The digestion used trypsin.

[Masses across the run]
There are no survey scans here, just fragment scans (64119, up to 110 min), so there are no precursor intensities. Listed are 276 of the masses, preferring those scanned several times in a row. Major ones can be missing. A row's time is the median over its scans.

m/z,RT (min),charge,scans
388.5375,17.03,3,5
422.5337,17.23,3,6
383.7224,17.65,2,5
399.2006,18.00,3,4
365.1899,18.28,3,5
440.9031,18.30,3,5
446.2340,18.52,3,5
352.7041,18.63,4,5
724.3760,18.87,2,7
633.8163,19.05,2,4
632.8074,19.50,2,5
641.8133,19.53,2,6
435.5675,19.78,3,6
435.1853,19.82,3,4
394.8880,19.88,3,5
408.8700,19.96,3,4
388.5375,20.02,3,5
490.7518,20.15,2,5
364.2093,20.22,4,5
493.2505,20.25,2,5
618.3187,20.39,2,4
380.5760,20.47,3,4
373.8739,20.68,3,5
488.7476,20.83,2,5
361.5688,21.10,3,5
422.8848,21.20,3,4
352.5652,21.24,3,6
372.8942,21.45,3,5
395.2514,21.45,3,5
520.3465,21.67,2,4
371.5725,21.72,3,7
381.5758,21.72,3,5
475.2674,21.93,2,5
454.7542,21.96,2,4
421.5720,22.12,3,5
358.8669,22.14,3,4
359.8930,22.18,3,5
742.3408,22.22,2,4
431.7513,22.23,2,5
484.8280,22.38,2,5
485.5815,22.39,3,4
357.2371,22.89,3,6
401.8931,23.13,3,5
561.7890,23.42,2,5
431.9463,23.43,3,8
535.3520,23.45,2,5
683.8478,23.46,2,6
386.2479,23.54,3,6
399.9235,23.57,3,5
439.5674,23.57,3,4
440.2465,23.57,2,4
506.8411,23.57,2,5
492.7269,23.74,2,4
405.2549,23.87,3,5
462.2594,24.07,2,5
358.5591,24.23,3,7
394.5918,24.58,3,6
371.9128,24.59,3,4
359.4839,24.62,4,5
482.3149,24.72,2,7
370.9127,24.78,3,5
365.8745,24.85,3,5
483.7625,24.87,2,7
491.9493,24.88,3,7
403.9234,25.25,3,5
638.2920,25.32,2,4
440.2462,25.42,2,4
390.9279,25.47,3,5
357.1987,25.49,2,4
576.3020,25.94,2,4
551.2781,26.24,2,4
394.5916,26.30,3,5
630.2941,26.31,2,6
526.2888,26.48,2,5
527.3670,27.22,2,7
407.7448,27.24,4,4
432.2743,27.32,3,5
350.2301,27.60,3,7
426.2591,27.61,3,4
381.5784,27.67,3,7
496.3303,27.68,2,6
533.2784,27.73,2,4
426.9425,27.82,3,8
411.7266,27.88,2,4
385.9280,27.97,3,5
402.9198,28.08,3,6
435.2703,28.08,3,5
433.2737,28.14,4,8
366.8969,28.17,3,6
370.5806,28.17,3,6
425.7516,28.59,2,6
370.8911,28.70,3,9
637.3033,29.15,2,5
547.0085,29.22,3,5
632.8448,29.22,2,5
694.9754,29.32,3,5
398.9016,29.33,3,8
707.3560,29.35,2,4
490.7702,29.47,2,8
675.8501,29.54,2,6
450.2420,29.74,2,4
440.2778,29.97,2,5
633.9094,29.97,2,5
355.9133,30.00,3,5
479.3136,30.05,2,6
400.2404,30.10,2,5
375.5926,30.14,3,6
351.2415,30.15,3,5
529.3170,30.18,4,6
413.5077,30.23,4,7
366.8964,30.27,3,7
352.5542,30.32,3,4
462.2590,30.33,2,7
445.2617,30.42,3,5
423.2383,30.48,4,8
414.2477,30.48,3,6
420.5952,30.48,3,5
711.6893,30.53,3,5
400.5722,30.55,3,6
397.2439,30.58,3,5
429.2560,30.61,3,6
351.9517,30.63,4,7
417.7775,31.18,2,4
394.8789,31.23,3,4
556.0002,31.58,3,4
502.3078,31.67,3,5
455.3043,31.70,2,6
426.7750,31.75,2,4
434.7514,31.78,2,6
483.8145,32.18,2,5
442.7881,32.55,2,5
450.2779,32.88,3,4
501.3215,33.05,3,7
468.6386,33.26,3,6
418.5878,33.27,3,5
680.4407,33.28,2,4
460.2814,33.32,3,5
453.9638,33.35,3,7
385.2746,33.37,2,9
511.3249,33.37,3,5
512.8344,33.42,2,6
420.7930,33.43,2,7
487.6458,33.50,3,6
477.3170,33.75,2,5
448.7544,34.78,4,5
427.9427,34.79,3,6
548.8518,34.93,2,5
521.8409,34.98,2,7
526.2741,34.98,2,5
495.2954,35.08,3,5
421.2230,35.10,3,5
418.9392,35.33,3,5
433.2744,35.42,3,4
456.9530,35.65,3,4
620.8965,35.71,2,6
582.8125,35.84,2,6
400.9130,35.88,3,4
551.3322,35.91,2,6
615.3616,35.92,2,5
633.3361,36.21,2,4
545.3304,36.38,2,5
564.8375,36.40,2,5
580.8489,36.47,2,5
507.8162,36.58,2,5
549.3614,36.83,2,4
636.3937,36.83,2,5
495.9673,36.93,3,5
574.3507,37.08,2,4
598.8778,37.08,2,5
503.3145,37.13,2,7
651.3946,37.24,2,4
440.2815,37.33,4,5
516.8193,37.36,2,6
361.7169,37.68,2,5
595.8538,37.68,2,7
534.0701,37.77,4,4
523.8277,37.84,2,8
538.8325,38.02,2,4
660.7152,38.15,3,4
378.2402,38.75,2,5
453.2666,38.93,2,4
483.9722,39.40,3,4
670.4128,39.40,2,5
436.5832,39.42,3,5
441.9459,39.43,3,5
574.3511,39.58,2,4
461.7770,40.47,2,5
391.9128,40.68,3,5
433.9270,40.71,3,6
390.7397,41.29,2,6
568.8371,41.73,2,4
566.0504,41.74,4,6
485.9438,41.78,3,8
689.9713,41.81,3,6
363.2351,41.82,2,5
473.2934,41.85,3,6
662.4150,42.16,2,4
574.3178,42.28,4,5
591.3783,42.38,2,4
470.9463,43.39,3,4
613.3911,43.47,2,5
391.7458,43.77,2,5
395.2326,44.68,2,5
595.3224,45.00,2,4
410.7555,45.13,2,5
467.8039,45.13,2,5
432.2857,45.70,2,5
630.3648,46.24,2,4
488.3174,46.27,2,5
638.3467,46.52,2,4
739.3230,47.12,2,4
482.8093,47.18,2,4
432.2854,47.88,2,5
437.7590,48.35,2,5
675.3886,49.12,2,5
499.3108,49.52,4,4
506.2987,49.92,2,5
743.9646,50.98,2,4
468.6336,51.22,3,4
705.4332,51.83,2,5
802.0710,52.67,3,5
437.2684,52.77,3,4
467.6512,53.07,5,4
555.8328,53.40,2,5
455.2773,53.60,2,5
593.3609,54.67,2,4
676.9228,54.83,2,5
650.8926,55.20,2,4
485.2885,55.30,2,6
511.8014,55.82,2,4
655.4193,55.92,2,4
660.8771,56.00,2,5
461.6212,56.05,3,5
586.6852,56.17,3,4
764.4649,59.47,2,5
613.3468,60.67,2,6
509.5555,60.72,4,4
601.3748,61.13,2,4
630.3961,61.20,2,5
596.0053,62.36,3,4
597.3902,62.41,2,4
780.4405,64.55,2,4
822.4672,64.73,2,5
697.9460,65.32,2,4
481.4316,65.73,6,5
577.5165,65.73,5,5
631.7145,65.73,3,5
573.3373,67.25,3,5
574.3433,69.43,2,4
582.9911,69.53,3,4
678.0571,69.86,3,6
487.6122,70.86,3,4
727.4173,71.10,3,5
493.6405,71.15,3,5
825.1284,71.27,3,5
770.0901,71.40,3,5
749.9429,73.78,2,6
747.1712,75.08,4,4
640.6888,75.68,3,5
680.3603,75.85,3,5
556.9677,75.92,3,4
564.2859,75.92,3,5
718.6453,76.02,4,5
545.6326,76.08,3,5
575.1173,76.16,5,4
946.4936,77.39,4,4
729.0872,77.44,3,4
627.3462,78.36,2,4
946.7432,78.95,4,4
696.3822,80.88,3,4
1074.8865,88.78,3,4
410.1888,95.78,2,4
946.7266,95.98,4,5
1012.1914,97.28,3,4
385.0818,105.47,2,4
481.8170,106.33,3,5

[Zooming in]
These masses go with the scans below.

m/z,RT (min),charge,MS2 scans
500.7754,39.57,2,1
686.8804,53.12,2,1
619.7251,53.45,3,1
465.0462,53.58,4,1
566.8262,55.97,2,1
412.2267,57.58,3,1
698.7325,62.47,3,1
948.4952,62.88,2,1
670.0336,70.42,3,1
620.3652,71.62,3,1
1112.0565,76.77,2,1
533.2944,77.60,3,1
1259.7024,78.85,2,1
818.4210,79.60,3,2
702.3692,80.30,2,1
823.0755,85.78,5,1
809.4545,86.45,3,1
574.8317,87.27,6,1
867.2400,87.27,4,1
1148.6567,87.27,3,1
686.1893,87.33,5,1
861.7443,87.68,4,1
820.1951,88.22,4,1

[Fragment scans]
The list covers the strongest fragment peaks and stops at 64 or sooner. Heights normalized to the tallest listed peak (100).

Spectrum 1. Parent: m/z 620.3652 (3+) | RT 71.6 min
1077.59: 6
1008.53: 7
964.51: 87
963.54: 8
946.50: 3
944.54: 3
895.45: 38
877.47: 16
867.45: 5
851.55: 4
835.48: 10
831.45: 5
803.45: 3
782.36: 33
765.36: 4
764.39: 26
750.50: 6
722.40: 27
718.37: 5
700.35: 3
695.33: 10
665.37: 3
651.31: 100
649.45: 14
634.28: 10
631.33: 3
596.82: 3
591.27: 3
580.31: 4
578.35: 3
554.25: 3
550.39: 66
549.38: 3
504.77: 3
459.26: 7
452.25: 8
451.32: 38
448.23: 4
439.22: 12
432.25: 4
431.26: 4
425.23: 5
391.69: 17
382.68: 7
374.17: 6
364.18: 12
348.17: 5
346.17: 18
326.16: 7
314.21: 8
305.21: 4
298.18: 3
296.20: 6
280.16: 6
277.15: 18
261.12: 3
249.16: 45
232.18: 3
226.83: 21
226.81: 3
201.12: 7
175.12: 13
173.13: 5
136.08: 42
Sequence: [TMTpro]-M[Oxidation]QDSILTTVVK[TMTpro] [near certain]
Annotation: SIL-H2O internal at 296.20, tag ion at 305.21, SIL internal at 314.21, y1+ at 451.32, b1+ at 452.25, y2+ at 550.39, b2+ at 580.31, b3-CH4SO+ at 631.33, y3+ at 649.45, b3+ at 695.33, b4-CH4SO+ at 718.37, y4+ at 750.50, b4+ at 782.36, b5-CH4SO+ at 831.45, y5+ at 851.55, a5+ at 867.45, b5+ at 895.45, b6-CH4SO+ at 944.54, b6+ at 1008.53

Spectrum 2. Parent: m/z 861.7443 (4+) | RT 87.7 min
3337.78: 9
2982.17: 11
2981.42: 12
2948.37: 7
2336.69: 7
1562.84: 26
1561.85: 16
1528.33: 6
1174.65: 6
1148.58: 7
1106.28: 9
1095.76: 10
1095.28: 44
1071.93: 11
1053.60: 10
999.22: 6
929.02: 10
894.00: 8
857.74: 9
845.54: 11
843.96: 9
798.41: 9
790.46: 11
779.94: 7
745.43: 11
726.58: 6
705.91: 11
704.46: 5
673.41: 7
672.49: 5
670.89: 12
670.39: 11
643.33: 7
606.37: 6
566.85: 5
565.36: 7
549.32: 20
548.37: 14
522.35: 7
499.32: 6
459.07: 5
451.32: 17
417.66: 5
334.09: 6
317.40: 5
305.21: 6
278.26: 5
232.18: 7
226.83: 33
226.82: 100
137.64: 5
Sequence: [TMTpro]-SGK[TMTpro]SELEAFEVALENVRPTVEVK[TMTpro] [very likely]
Annotation: tag ion at 305.21, y1+ at 451.32, b5++ at 549.32, y7++ at 566.85, b7++ at 670.39, b7++ iso1 at 670.89, y9++ at 673.41, b8++ at 705.91, y17+++ at 745.43, b10++ at 843.96, b12++ at 929.02, y21+++ at 999.22

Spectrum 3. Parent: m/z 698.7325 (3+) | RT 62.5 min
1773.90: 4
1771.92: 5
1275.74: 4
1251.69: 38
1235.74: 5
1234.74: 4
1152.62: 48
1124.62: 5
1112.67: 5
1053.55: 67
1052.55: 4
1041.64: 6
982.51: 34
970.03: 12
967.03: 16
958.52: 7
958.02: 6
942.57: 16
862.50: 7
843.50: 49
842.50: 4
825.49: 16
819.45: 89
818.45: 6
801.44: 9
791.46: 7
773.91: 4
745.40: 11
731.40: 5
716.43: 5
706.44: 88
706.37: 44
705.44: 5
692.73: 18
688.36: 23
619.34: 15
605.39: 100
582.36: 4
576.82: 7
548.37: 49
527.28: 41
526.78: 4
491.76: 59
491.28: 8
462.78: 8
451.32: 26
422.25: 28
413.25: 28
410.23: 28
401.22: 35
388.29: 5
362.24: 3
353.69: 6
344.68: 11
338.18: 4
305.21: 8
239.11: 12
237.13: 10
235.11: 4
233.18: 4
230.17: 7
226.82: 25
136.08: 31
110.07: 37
Sequence: [TMTpro]-GEGASLYAVVHTGPK[TMTpro] [near certain]
Annotation: H immonium at 110.07, Y immonium at 136.08, YA internal at 235.11, VH internal at 237.13, HT internal at 239.11, tag ion at 305.21, VHT internal at 338.18, b1+ at 362.24, y5-H2O++ at 413.25, y5++ at 422.25, y1+ at 451.32, y6-H2O++ at 462.78, b2+ at 491.28, y2+ at 548.37, y3+ at 605.39, b4+ at 619.34, b5-H2O+ at 688.36, p-H2O+++ at 692.73, b5+ at 706.37, y4+ at 706.44, b12++ at 745.40, b13++ at 773.91, a6+ at 791.46, b6-H2O+ at 801.44, b6+ at 819.45, y5-H2O+ at 825.49, y5+ at 843.50, y6+ at 942.57, b7+ at 982.51, y7+ at 1041.64, b8+ at 1053.55, y8+ at 1112.67, a9+ at 1124.62, b9+ at 1152.62, b10+ at 1251.69, y9+ at 1275.74

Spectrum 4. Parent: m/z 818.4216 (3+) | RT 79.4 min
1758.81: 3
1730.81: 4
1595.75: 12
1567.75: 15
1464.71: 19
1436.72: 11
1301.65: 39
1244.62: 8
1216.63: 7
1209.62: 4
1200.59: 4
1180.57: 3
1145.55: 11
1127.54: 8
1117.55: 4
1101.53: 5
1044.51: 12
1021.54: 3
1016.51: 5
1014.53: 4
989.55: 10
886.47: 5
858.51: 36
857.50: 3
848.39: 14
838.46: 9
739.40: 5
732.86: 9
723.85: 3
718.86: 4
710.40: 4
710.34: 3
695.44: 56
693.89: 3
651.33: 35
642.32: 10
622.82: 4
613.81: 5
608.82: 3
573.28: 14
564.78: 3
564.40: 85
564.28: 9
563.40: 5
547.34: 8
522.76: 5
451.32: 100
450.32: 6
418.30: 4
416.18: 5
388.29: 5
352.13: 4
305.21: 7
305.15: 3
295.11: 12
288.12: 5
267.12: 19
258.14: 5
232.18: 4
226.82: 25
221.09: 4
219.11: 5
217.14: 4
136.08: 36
Sequence: TGEQFERPVTVGYMYMLK[TMTpro] [near certain]
Annotation: Y immonium at 136.08, GY internal at 221.09, TVG internal at 258.14, YM-CO internal at 267.12, b3+ at 288.12, YM internal at 295.11, tag ion at 305.21, GYM internal at 352.13, b4+ at 416.18, y1+ at 451.32, b9++ at 522.76, b10-H2O++ at 564.28, y2+ at 564.40, b10++ at 573.28, b11-H2O++ at 613.81, b11++ at 622.82, b12-H2O++ at 642.32, b12++ at 651.33, y3+ at 695.44, b13-H2O++ at 723.85, b13++ at 732.86, b7+ at 848.39, y4+ at 858.51, y5+ at 989.55, a9+ at 1016.51, b9+ at 1044.51, b10-H2O+ at 1127.54, b10+ at 1145.55, y7+ at 1209.62, a11+ at 1216.63, b11+ at 1244.62, b12+ at 1301.65, a13+ at 1436.72, b13+ at 1464.71, a14+ at 1567.75, b14+ at 1595.75, a15+ at 1730.81, b15+ at 1758.81

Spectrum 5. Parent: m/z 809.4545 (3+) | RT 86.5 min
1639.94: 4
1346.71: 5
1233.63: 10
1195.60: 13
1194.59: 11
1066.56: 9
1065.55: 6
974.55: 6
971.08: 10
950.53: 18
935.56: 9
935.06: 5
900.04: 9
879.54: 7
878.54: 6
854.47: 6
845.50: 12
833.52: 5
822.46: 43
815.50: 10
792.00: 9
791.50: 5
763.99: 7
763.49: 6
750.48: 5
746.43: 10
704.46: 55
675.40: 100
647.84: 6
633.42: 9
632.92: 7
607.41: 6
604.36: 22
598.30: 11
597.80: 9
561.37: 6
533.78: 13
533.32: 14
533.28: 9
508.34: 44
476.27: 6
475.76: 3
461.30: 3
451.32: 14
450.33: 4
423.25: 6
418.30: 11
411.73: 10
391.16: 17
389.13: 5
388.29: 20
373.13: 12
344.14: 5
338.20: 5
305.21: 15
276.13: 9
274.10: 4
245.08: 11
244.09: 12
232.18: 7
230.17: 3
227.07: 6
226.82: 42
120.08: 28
Sequence: [TMTpro]-LNVDVESGDLLLTNMGK[TMTpro] [near certain]
Annotation: tag ion at 305.21, b1+ at 418.30, y1+ at 451.32, y6-NH3++ at 475.76, y2+ at 508.34, b4+ at 746.43, b5+ at 845.50, y5+ at 854.47, y6-NH3+ at 950.53, b6+ at 974.55, b9+ at 1233.63, b10+ at 1346.71
Apparently also in the isolation window: [TMTpro]-IDAAFQDEVAASEGFLK[TMTpro]QPVGK[TMTpro], charge 4, m/z 808.96; its peaks: b2+ at 533.32, b3+ at 604.36, y3+ at 607.41, b4+ at 675.40, y4+ at 704.46, b5+ at 822.46, b7+ at 1065.55, b8+ at 1194.59

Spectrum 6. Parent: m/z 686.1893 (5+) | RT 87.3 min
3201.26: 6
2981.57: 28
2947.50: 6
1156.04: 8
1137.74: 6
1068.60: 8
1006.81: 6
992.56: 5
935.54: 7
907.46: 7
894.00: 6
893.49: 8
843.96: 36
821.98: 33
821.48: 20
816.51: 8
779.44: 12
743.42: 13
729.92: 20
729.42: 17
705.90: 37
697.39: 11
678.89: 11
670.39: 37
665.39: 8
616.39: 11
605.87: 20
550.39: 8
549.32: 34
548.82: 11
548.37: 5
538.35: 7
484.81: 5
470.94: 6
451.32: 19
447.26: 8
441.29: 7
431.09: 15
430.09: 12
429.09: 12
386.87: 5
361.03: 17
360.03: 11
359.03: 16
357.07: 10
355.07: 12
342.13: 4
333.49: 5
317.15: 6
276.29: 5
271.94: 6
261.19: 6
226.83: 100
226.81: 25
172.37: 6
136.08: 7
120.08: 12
Compared with scan 2, the neutral mass is about 17.04 Da lighter. Recurring here: that scan's b5++, b7++, b8++, b10++ and y1+.
Sequence: [TMTpro]-SGK[TMTpro]SELEAFEVALEN[Ammonia-loss]VRPTVEVK[TMTpro] [likely]
Annotation: F immonium at 120.08, b3++ at 441.29, y1+ at 451.32, b4++ at 484.81, b5++ at 549.32, y2+ at 550.39, b6++ at 605.87, y8++ at 616.39, b7++ at 670.39, b8-NH3++ at 697.39, b8++ at 705.90, y10++ at 729.42, y10++ iso1 at 729.92, b9++ at 779.44, y12++ at 821.48, y12++ iso1 at 821.98, b10++ at 843.96, b11++ at 893.49, y14++ at 935.54

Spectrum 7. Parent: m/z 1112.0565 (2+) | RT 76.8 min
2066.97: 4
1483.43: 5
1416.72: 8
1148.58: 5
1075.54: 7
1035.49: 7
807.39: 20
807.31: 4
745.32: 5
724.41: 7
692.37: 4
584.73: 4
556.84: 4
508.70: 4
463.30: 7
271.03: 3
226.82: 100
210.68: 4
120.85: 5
Sequence: [TMTpro]-WSNDPMIMGYSEGK[TMTpro] [very likely]
Annotation: a1+ at 463.30, b3+ at 692.37, y4+ at 724.41, b4+ at 807.39, b6+ at 1035.49, y7+ at 1075.54, b7+ at 1148.58, y10+ at 1416.72

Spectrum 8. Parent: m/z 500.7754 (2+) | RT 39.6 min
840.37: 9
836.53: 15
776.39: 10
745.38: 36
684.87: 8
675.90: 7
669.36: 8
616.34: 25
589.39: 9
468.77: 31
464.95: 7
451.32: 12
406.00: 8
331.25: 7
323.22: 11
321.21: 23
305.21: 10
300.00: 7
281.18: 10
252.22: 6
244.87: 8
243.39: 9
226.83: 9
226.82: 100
Sequence: no reliable match

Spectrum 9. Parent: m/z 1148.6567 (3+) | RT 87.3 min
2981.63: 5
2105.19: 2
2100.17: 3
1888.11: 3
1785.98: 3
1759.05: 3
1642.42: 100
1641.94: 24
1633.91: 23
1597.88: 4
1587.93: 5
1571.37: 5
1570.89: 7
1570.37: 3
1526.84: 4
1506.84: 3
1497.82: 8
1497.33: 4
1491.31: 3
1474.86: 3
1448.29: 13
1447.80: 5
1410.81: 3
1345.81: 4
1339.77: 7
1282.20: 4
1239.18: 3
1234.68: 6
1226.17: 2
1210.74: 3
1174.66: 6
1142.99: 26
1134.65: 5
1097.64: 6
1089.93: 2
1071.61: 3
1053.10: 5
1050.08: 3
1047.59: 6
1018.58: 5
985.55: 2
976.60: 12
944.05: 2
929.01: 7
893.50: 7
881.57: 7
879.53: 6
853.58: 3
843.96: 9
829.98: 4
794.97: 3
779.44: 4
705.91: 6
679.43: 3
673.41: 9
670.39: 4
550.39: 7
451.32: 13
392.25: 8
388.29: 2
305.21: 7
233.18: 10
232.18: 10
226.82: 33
The same neutral mass as scan 2, at another charge and at about the same time. The peaks in common include that scan's b7++, b8++, b10++, b12++, y1+ and y9++.
Sequence: [TMTpro]-SGK[TMTpro]SELEAFEVALENVRPTVEVK[TMTpro] [near certain]
Annotation: tag ion at 305.21, b1+ at 392.25, y1+ at 451.32, y2+ at 550.39, b7++ at 670.39, y9++ at 673.41, y3+ at 679.43, b8++ at 705.91, b9++ at 779.44, b10++ at 843.96, a3+ at 853.58, y13++ at 879.53, b3+ at 881.57, b11++ at 893.50, b12++ at 929.01, y14++ at 944.05, y6+ at 976.60, b13++ at 985.55, b14++ at 1050.08, y16++ at 1053.10, b5+ at 1097.64, p-NH3+++ at 1142.99, b6+ at 1210.74, b17-NH3++ at 1226.17, b17++ at 1234.68, y20++ at 1282.20, b7+ at 1339.77, y9+ at 1345.81, b8+ at 1410.81, b21++ at 1447.80, b21++ iso1 at 1448.29, y10+ at 1474.86, b22++ at 1497.33, b22++ iso1 at 1497.82, y11-NH3+ at 1570.89, y11+ at 1587.93, y12-NH3+ at 1641.94, b11+ at 1785.98, y16+ at 2105.19

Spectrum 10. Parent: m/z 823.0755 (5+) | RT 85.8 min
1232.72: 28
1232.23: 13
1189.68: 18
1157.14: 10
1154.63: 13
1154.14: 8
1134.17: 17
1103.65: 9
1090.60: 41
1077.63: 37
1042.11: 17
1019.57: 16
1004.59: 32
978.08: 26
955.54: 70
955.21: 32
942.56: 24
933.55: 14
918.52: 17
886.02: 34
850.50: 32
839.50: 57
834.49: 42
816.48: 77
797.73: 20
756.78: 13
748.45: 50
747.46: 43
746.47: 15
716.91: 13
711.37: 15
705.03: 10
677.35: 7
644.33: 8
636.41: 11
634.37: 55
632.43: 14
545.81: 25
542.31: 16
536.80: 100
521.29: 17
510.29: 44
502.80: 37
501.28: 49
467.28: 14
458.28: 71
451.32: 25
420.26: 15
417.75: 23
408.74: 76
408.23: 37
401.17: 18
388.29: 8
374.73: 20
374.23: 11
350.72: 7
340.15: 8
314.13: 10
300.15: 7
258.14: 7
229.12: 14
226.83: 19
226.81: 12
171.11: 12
Sequence: [TMTpro]-TDLITVAVEPTDSPVIAQALAGEELK[TMTpro]PGPHK[TMTpro] at M+2 [near certain]
Annotation: AVE internal at 300.15, PTD internal at 314.13, PTDS internal at 401.17, y5++ at 420.26, y1+ at 451.32, b2+ at 521.29, b3+ at 634.37, y6++ at 636.41, b4+ at 747.46, b4+ iso1 at 748.45, y5+ at 839.50, y10++ at 850.50, y11++ at 886.02, y12-H2O++ at 933.55, y12++ at 942.56, y22+++ at 955.21, y22+++ iso1 at 955.54, y13++ at 978.08, y14++ at 1042.11, y15++ at 1077.63, y16++ at 1134.17, y18++ at 1232.23, y18++ iso1 at 1232.72

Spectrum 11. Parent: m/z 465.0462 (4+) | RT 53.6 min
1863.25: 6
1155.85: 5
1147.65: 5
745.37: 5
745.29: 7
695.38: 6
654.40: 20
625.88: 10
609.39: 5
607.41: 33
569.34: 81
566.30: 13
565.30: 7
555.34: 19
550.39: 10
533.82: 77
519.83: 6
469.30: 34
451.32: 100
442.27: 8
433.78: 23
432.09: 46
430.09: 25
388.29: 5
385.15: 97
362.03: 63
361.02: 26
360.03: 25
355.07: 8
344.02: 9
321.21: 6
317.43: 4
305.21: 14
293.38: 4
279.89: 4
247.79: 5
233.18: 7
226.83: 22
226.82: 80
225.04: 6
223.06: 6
Sequence: [TMTpro]-EK[TMTpro]AEALGVK[TMTpro] [near certain]
Annotation: tag ion at 305.21, b2++ at 433.78, y1+ at 451.32, b3++ at 469.30, b4++ at 533.82, y2+ at 550.39, b5++ at 569.34, y3+ at 607.41, b6++ at 625.88, b7++ at 654.40

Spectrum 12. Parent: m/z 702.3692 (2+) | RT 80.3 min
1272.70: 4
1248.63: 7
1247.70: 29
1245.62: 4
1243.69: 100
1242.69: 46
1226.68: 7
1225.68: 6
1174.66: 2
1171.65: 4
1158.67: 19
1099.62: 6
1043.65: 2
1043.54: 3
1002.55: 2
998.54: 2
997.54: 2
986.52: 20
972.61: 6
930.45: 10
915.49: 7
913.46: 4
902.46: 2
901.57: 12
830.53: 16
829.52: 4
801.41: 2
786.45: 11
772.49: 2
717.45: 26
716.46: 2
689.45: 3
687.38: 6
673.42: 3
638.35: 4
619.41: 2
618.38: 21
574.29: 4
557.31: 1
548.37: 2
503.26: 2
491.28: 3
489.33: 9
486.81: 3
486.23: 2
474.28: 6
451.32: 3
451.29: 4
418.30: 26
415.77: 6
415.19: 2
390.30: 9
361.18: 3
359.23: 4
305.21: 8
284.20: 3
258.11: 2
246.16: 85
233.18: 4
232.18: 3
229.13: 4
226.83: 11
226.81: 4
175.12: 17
Sequence: [TMTpro]-GEFYELWR [very likely]
Annotation: y1+ at 175.12, tag ion at 305.21, y3+ at 474.28, b2+ at 491.28, b3+ at 638.35, b4+ at 801.41, a5+ at 902.46, y6+ at 913.46, b5+ at 930.45, b6+ at 1043.54

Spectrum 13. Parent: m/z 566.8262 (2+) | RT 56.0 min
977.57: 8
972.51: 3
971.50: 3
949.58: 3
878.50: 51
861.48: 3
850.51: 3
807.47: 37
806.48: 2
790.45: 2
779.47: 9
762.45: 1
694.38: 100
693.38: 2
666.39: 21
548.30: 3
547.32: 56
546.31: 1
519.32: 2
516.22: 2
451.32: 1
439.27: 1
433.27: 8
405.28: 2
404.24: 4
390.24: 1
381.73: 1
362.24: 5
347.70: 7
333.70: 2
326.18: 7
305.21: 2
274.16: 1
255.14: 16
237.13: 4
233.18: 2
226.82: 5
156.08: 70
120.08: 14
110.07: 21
Sequence: [TMTpro]-GANFIAVH [near certain]
Annotation: H immonium at 110.07, F immonium at 120.08, y1+ at 156.08, y2-H2O+ at 237.13, y2+ at 255.14, tag ion at 305.21, y3+ at 326.18, b1+ at 362.24, a2+ at 405.28, b2+ at 433.27, y4+ at 439.27, a3+ at 519.32, b3+ at 547.32, a4+ at 666.39, b4+ at 694.38, a5+ at 779.47, b5-NH3+ at 790.45, b5+ at 807.47, a6+ at 850.51, b6-NH3+ at 861.48, b6+ at 878.50, a7+ at 949.58, b7+ at 977.57

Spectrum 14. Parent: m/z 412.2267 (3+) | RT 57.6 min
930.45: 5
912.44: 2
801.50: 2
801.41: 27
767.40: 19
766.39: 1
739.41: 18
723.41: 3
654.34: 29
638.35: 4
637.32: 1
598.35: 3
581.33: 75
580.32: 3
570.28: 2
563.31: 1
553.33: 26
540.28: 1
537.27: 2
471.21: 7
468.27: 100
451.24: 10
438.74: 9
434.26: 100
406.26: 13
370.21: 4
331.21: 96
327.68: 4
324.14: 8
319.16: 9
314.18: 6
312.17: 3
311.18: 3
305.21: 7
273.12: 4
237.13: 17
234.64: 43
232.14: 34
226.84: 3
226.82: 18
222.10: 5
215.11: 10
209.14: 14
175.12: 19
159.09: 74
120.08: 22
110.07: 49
Sequence: [TMTpro]-EFWHVGR [near certain]
Annotation: H immonium at 110.07, F immonium at 120.08, W immonium at 159.09, y1+ at 175.12, HV-CO internal at 209.14, y2-NH3+ at 215.11, y2+ at 232.14, y4++ at 234.64, HV internal at 237.13, tag ion at 305.21, y3-NH3+ at 314.18, y5-NH3++ at 319.16, WH internal at 324.14, y5++ at 327.68, y3+ at 331.21, a1+ at 406.26, b1+ at 434.26, y4-NH3+ at 451.24, y4+ at 468.27, FWH internal at 471.21, a2+ at 553.33, b2-H2O+ at 563.31, FWHV internal at 570.28, b2+ at 581.33, y5-NH3+ at 637.32, y5+ at 654.34, a3+ at 739.41, b3+ at 767.40, y6+ at 801.41

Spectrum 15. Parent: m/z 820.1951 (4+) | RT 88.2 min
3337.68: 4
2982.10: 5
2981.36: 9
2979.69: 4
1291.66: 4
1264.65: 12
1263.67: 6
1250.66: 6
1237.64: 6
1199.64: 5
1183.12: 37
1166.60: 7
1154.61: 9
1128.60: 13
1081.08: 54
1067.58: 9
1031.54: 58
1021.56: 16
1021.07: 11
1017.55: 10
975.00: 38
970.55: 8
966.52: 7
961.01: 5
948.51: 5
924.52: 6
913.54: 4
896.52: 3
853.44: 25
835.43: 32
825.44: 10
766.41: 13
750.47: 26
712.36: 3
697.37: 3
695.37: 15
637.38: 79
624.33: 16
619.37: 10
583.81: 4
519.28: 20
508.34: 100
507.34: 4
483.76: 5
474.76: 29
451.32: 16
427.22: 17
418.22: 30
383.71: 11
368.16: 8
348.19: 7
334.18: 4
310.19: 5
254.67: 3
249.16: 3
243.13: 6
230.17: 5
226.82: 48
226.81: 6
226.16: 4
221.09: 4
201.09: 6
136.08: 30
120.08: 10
Sequence: [TMTpro]-STMAASLAEAPTLRDELVFGYLEGK[TMTpro] [near certain]
Annotation: F immonium at 120.08, Y immonium at 136.08, AE internal at 201.09, GY internal at 221.09, y1++ at 226.16, EL internal at 243.13, y2++ at 254.67, y3-H2O++ at 310.19, GYL internal at 334.18, FGY internal at 368.16, y1+ at 451.32, y2+ at 508.34, y3-H2O+ at 619.37, b3+ at 624.33, y3+ at 637.38, b4+ at 695.37, PTLRDE internal at 712.36, y4+ at 750.47, b5+ at 766.41, a6+ at 825.44, b6-H2O+ at 835.43, b6+ at 853.44, y5+ at 913.54, b7-H2O+ at 948.51, b7+ at 966.52, y6+ at 970.55, b16++ at 975.00, y15++ at 1021.07, y15++ iso1 at 1021.56, b17++ at 1031.54, b18++ at 1081.08, b19++ at 1154.61, b9+ at 1166.60, b20++ at 1183.12, b10+ at 1237.64, b21++ at 1264.65

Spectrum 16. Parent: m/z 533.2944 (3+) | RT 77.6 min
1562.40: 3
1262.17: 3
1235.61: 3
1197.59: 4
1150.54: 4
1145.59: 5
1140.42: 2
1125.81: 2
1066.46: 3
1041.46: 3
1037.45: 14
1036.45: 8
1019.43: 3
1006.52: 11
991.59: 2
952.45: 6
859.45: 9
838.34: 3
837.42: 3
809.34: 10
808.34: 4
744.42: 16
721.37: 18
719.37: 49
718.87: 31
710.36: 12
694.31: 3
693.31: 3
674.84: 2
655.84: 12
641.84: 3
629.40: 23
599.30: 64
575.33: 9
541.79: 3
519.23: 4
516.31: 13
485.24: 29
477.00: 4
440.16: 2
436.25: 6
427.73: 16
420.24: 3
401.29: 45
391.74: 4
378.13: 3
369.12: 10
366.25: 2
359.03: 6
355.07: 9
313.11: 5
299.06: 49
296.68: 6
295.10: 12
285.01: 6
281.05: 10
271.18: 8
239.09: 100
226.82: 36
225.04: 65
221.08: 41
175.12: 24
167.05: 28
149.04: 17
Sequence: [TMTpro]-MRFDDIDLLR [near certain]
Annotation: y1+ at 175.12, y2-NH3+ at 271.18, b2++ at 296.68, FDD internal at 378.13, y3+ at 401.29, b4++ at 427.73, b1+ at 436.25, b5++ at 485.24, y4+ at 516.31, b6++ at 541.79, b2-NH3+ at 575.33, b7++ at 599.30, y5+ at 629.40, b8++ at 655.84, y6+ at 744.42, b4-NH3+ at 837.42, y7+ at 859.45, b5-NH3+ at 952.45, y8+ at 1006.52, y9-NH3+ at 1145.59, b7+ at 1197.59

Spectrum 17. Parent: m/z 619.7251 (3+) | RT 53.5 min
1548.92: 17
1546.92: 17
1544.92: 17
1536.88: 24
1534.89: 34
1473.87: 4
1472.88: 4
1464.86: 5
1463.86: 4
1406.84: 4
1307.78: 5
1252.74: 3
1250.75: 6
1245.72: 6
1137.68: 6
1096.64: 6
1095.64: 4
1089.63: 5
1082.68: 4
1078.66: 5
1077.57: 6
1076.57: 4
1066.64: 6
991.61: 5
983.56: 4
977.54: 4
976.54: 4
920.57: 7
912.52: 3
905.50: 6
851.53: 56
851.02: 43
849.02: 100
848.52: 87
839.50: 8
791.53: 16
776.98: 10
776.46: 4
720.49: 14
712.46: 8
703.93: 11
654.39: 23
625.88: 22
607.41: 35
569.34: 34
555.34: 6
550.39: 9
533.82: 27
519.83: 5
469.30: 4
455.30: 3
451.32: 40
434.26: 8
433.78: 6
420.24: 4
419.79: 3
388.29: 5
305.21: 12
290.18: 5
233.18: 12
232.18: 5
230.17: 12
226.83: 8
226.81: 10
Same neutral mass as scan 11, in a different charge state and at about the same time. The peaks in common include scan 11's b3++, b4++, b5++, b6++, b7++, y1+, y2+ and y3+.
Sequence: [TMTpro]-EK[TMTpro]AEALGVK[TMTpro] [near certain]
Annotation: tag ion at 305.21, b2++ at 433.78, b1+ at 434.26, y1+ at 451.32, b3++ at 469.30, b4++ at 533.82, y2+ at 550.39, b5++ at 569.34, y3+ at 607.41, b6++ at 625.88, b7++ at 654.39, b8++ at 703.93, y8++ at 712.46, y4+ at 720.49, y5+ at 791.53, y6+ at 920.57, y7+ at 991.61, b4+ at 1066.64, b5+ at 1137.68, b6+ at 1250.75, b7+ at 1307.78, b8+ at 1406.84

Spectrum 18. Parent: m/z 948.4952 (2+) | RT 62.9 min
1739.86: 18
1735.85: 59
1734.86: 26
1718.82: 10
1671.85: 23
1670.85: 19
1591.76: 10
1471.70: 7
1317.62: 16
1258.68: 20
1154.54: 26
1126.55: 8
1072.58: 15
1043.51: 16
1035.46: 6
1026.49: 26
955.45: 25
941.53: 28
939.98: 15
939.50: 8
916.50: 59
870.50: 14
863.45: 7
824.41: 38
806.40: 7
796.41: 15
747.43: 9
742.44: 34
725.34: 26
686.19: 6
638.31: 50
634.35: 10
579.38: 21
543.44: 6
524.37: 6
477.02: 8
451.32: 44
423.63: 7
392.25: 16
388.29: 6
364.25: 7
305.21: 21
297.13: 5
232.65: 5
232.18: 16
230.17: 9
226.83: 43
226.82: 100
Sequence: [TMTpro]-SMDSVMAQYQK[TMTpro] [near certain]
Annotation: tag ion at 305.21, a1+ at 364.25, b1+ at 392.25, y1+ at 451.32, y2+ at 579.38, b3+ at 638.31, b4+ at 725.34, y3+ at 742.44, a5+ at 796.41, b5-H2O+ at 806.40, b5+ at 824.41, y4+ at 870.50, p-NH3++ at 939.98, y5+ at 941.53, b6+ at 955.45, b7+ at 1026.49, y6+ at 1072.58, a8+ at 1126.55, b8+ at 1154.54, y8+ at 1258.68, b9+ at 1317.62

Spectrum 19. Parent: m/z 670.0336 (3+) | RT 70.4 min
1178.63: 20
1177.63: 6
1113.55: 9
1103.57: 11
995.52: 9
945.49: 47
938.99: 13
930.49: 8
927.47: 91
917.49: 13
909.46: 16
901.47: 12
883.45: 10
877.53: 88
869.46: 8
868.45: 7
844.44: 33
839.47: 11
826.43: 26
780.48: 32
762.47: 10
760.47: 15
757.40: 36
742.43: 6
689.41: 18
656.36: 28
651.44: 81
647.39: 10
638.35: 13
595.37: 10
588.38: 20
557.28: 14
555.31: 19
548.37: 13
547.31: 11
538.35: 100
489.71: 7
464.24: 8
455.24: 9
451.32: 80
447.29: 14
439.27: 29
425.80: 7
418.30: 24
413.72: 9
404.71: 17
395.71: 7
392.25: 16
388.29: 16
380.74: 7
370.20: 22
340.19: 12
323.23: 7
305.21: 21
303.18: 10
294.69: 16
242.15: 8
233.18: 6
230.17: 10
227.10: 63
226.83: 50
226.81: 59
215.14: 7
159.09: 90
Sequence: [TMTpro]-SYTTSTWPELSK[TMTpro] [near certain]
Annotation: W immonium at 159.09, PE internal at 227.10, tag ion at 305.21, PEL internal at 340.19, b1+ at 392.25, y5++ at 439.27, y1+ at 451.32, y2+ at 538.35, b2+ at 555.31, b3-H2O+ at 638.35, y3+ at 651.44, b3+ at 656.36, b4+ at 757.40, y4-H2O+ at 762.47, y4+ at 780.48, b5-H2O+ at 826.43, b5+ at 844.44, y5+ at 877.53, a6+ at 917.49, b6-H2O+ at 927.47, b6+ at 945.49, b7-H2O+ at 1113.55

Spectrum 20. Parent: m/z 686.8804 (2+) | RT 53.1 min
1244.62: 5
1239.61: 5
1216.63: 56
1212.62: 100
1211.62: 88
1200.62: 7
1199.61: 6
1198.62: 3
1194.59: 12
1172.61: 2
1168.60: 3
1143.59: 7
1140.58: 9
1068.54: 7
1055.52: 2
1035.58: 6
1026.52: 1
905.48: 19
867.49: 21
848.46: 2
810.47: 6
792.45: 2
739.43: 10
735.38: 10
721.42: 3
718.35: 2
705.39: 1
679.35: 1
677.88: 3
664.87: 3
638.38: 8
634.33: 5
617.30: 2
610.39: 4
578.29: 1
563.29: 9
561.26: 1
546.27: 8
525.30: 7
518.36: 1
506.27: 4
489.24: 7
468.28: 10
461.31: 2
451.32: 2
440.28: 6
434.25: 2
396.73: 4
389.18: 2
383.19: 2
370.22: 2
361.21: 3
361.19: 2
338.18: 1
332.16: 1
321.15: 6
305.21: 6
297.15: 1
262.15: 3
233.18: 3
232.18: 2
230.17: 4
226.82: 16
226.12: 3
Sequence: [TMTpro]-YGITAGPAYR [very likely]; else [TMTpro]-YGLTAGPAYR [long shot]
The sequence fits with Ile and with Leu.
Annotation for the first candidate: AGP internal at 226.12, AGPA internal at 297.15, tag ion at 305.21, y2-NH3+ at 321.15, PAY internal at 332.16, y2+ at 338.18, GPAY internal at 389.18, a1+ at 440.28, b1+ at 468.28, y4-NH3+ at 489.24, y4+ at 506.27, b2+ at 525.30, y5-NH3+ at 546.27, y5+ at 563.29, a3+ at 610.39, y6-NH3+ at 617.30, y6+ at 634.33, b3+ at 638.38, p-H2O++ at 677.88, y7-NH3+ at 718.35, b4-H2O+ at 721.42, y7+ at 735.38, b4+ at 739.43, b5-H2O+ at 792.45, b5+ at 810.47, y8+ at 848.46, b6+ at 867.49, y9+ at 905.48, b8+ at 1035.58

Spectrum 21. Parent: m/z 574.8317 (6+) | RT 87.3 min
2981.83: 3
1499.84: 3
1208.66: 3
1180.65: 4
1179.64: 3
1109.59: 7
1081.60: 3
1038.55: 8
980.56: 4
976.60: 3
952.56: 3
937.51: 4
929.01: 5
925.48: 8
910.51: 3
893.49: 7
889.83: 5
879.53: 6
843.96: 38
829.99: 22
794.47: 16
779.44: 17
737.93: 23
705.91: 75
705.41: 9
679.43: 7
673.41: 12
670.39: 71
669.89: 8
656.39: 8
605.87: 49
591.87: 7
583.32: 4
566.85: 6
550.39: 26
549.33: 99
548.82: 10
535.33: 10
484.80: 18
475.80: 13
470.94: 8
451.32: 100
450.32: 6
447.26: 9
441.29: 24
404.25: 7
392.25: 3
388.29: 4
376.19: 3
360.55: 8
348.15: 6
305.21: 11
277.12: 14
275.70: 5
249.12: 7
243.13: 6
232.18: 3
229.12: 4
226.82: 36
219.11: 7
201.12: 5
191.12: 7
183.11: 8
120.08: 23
Same neutral mass as scan 2, in a different charge state and at about the same time. Shared peaks include that scan's b5++, b7++, b8++, b10++, b12++, y1+, y7++ and y9++.
Sequence: [TMTpro]-SGK[TMTpro]SELEAFEVALENVRPTVEVK[TMTpro] [near certain]
Annotation: F immonium at 120.08, TV-H2O internal at 183.11, AF-CO internal at 191.12, TV internal at 201.12, AF internal at 219.11, EV internal at 229.12, EL internal at 243.13, FE-CO internal at 249.12, y2++ at 275.70, FE internal at 277.12, tag ion at 305.21, EAF internal at 348.15, FEV internal at 376.19, b1+ at 392.25, b3++ at 441.29, y1+ at 451.32, b4-H2O++ at 475.80, b4++ at 484.80, b5++ at 549.33, y2+ at 550.39, y7++ at 566.85, b6++ at 605.87, b7++ at 670.39, y9++ at 673.41, y3+ at 679.43, b8++ at 705.91, y10++ at 737.93, b9++ at 779.44, y11++ at 794.47, y12++ at 829.99, b10++ at 843.96, y13++ at 879.53, b11++ at 893.49, b12++ at 929.01, y6+ at 976.60

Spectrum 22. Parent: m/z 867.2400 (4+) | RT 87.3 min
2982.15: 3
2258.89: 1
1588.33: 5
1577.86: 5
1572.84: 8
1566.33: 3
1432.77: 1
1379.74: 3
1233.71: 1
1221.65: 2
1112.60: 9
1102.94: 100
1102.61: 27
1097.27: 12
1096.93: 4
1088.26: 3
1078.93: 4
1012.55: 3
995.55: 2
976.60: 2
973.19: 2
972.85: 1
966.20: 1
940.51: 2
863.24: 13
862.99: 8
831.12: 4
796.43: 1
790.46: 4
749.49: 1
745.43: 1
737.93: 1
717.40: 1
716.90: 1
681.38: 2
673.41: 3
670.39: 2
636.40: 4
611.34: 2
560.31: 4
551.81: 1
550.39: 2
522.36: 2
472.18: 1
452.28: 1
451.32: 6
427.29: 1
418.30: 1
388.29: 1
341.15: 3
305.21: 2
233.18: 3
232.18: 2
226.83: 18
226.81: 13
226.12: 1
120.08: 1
Sequence: [TMTpro]-SGK[TMTpro]SELEAFEVALENVRPTVEVK[TMTpro] with a sodium ion in place of a proton (+21.982 Da) (unlocalised) [toss-up]
Annotation: F immonium at 120.08, tag ion at 305.21, y1+ at 451.32, y2+ at 550.39, b5-NH3++ at 551.81, b5++ at 560.31, y9++ at 673.41, b7++ at 681.38, b8++ at 716.90, b8++ iso1 at 717.40, y10++ at 737.93, p-NH3++++ at 862.99, p-NH3++++ iso1 at 863.24, b21+++ at 972.85, y6+ at 976.60, b5-NH3+ at 1102.61, b8+ at 1432.77

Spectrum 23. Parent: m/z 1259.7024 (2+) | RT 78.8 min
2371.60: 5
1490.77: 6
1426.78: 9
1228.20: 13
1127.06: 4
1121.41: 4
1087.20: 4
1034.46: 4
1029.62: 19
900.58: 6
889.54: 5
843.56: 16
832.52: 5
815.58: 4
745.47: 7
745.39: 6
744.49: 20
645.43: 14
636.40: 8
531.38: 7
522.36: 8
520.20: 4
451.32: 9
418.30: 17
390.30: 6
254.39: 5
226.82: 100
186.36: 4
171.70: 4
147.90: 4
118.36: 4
Sequence: [TMTpro]-IINVIGEPIDEMGPVNAK[TMTpro] at M+1 [very likely]
Annotation: a1+ at 390.30, b1+ at 418.30, y1+ at 451.32, y2+ at 522.36, b2+ at 531.38, y3+ at 636.40, b3+ at 645.43, b4+ at 744.49, y5+ at 832.52, y6+ at 889.54

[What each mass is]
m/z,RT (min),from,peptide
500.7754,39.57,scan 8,unknown
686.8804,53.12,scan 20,[TMTpro]-YGITAGPAYR
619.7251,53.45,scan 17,[TMTpro]-EK[TMTpro]AEALGVK[TMTpro]
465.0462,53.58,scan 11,[TMTpro]-EK[TMTpro]AEALGVK[TMTpro]
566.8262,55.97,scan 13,[TMTpro]-GANFIAVH
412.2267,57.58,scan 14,[TMTpro]-EFWHVGR
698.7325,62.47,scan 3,[TMTpro]-GEGASLYAVVHTGPK[TMTpro]
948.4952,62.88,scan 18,[TMTpro]-SMDSVMAQYQK[TMTpro]
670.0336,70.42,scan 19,[TMTpro]-SYTTSTWPELSK[TMTpro]
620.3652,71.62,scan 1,[TMTpro]-M[Oxidation]QDSILTTVVK[TMTpro]
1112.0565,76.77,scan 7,[TMTpro]-WSNDPMIMGYSEGK[TMTpro]
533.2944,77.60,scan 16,[TMTpro]-MRFDDIDLLR
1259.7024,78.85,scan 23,[TMTpro]-IINVIGEPIDEMGPVNAK[TMTpro] at M+1
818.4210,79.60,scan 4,TGEQFERPVTVGYMYMLK[TMTpro]
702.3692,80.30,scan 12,[TMTpro]-GEFYELWR
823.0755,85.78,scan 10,[TMTpro]-TDLITVAVEPTDSPVIAQALAGEELK[TMTpro]PGPHK[TMTpro] at M+2
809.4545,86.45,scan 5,[TMTpro]-LNVDVESGDLLLTNMGK[TMTpro]
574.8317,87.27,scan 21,[TMTpro]-SGK[TMTpro]SELEAFEVALENVRPTVEVK[TMTpro]
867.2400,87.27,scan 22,"[TMTpro]-SGK[TMTpro]SELEAFEVALENVRPTVEVK[TMTpro] plus a sodium ion in place of a proton (+21.982 Da), site not determined (only a guess)"
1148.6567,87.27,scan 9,[TMTpro]-SGK[TMTpro]SELEAFEVALENVRPTVEVK[TMTpro]
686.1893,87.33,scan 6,[TMTpro]-SGK[TMTpro]SELEAFEVALEN[Ammonia-loss]VRPTVEVK[TMTpro] (uncertain)
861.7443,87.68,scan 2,[TMTpro]-SGK[TMTpro]SELEAFEVALENVRPTVEVK[TMTpro]
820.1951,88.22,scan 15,[TMTpro]-STMAASLAEAPTLRDELVFGYLEGK[TMTpro]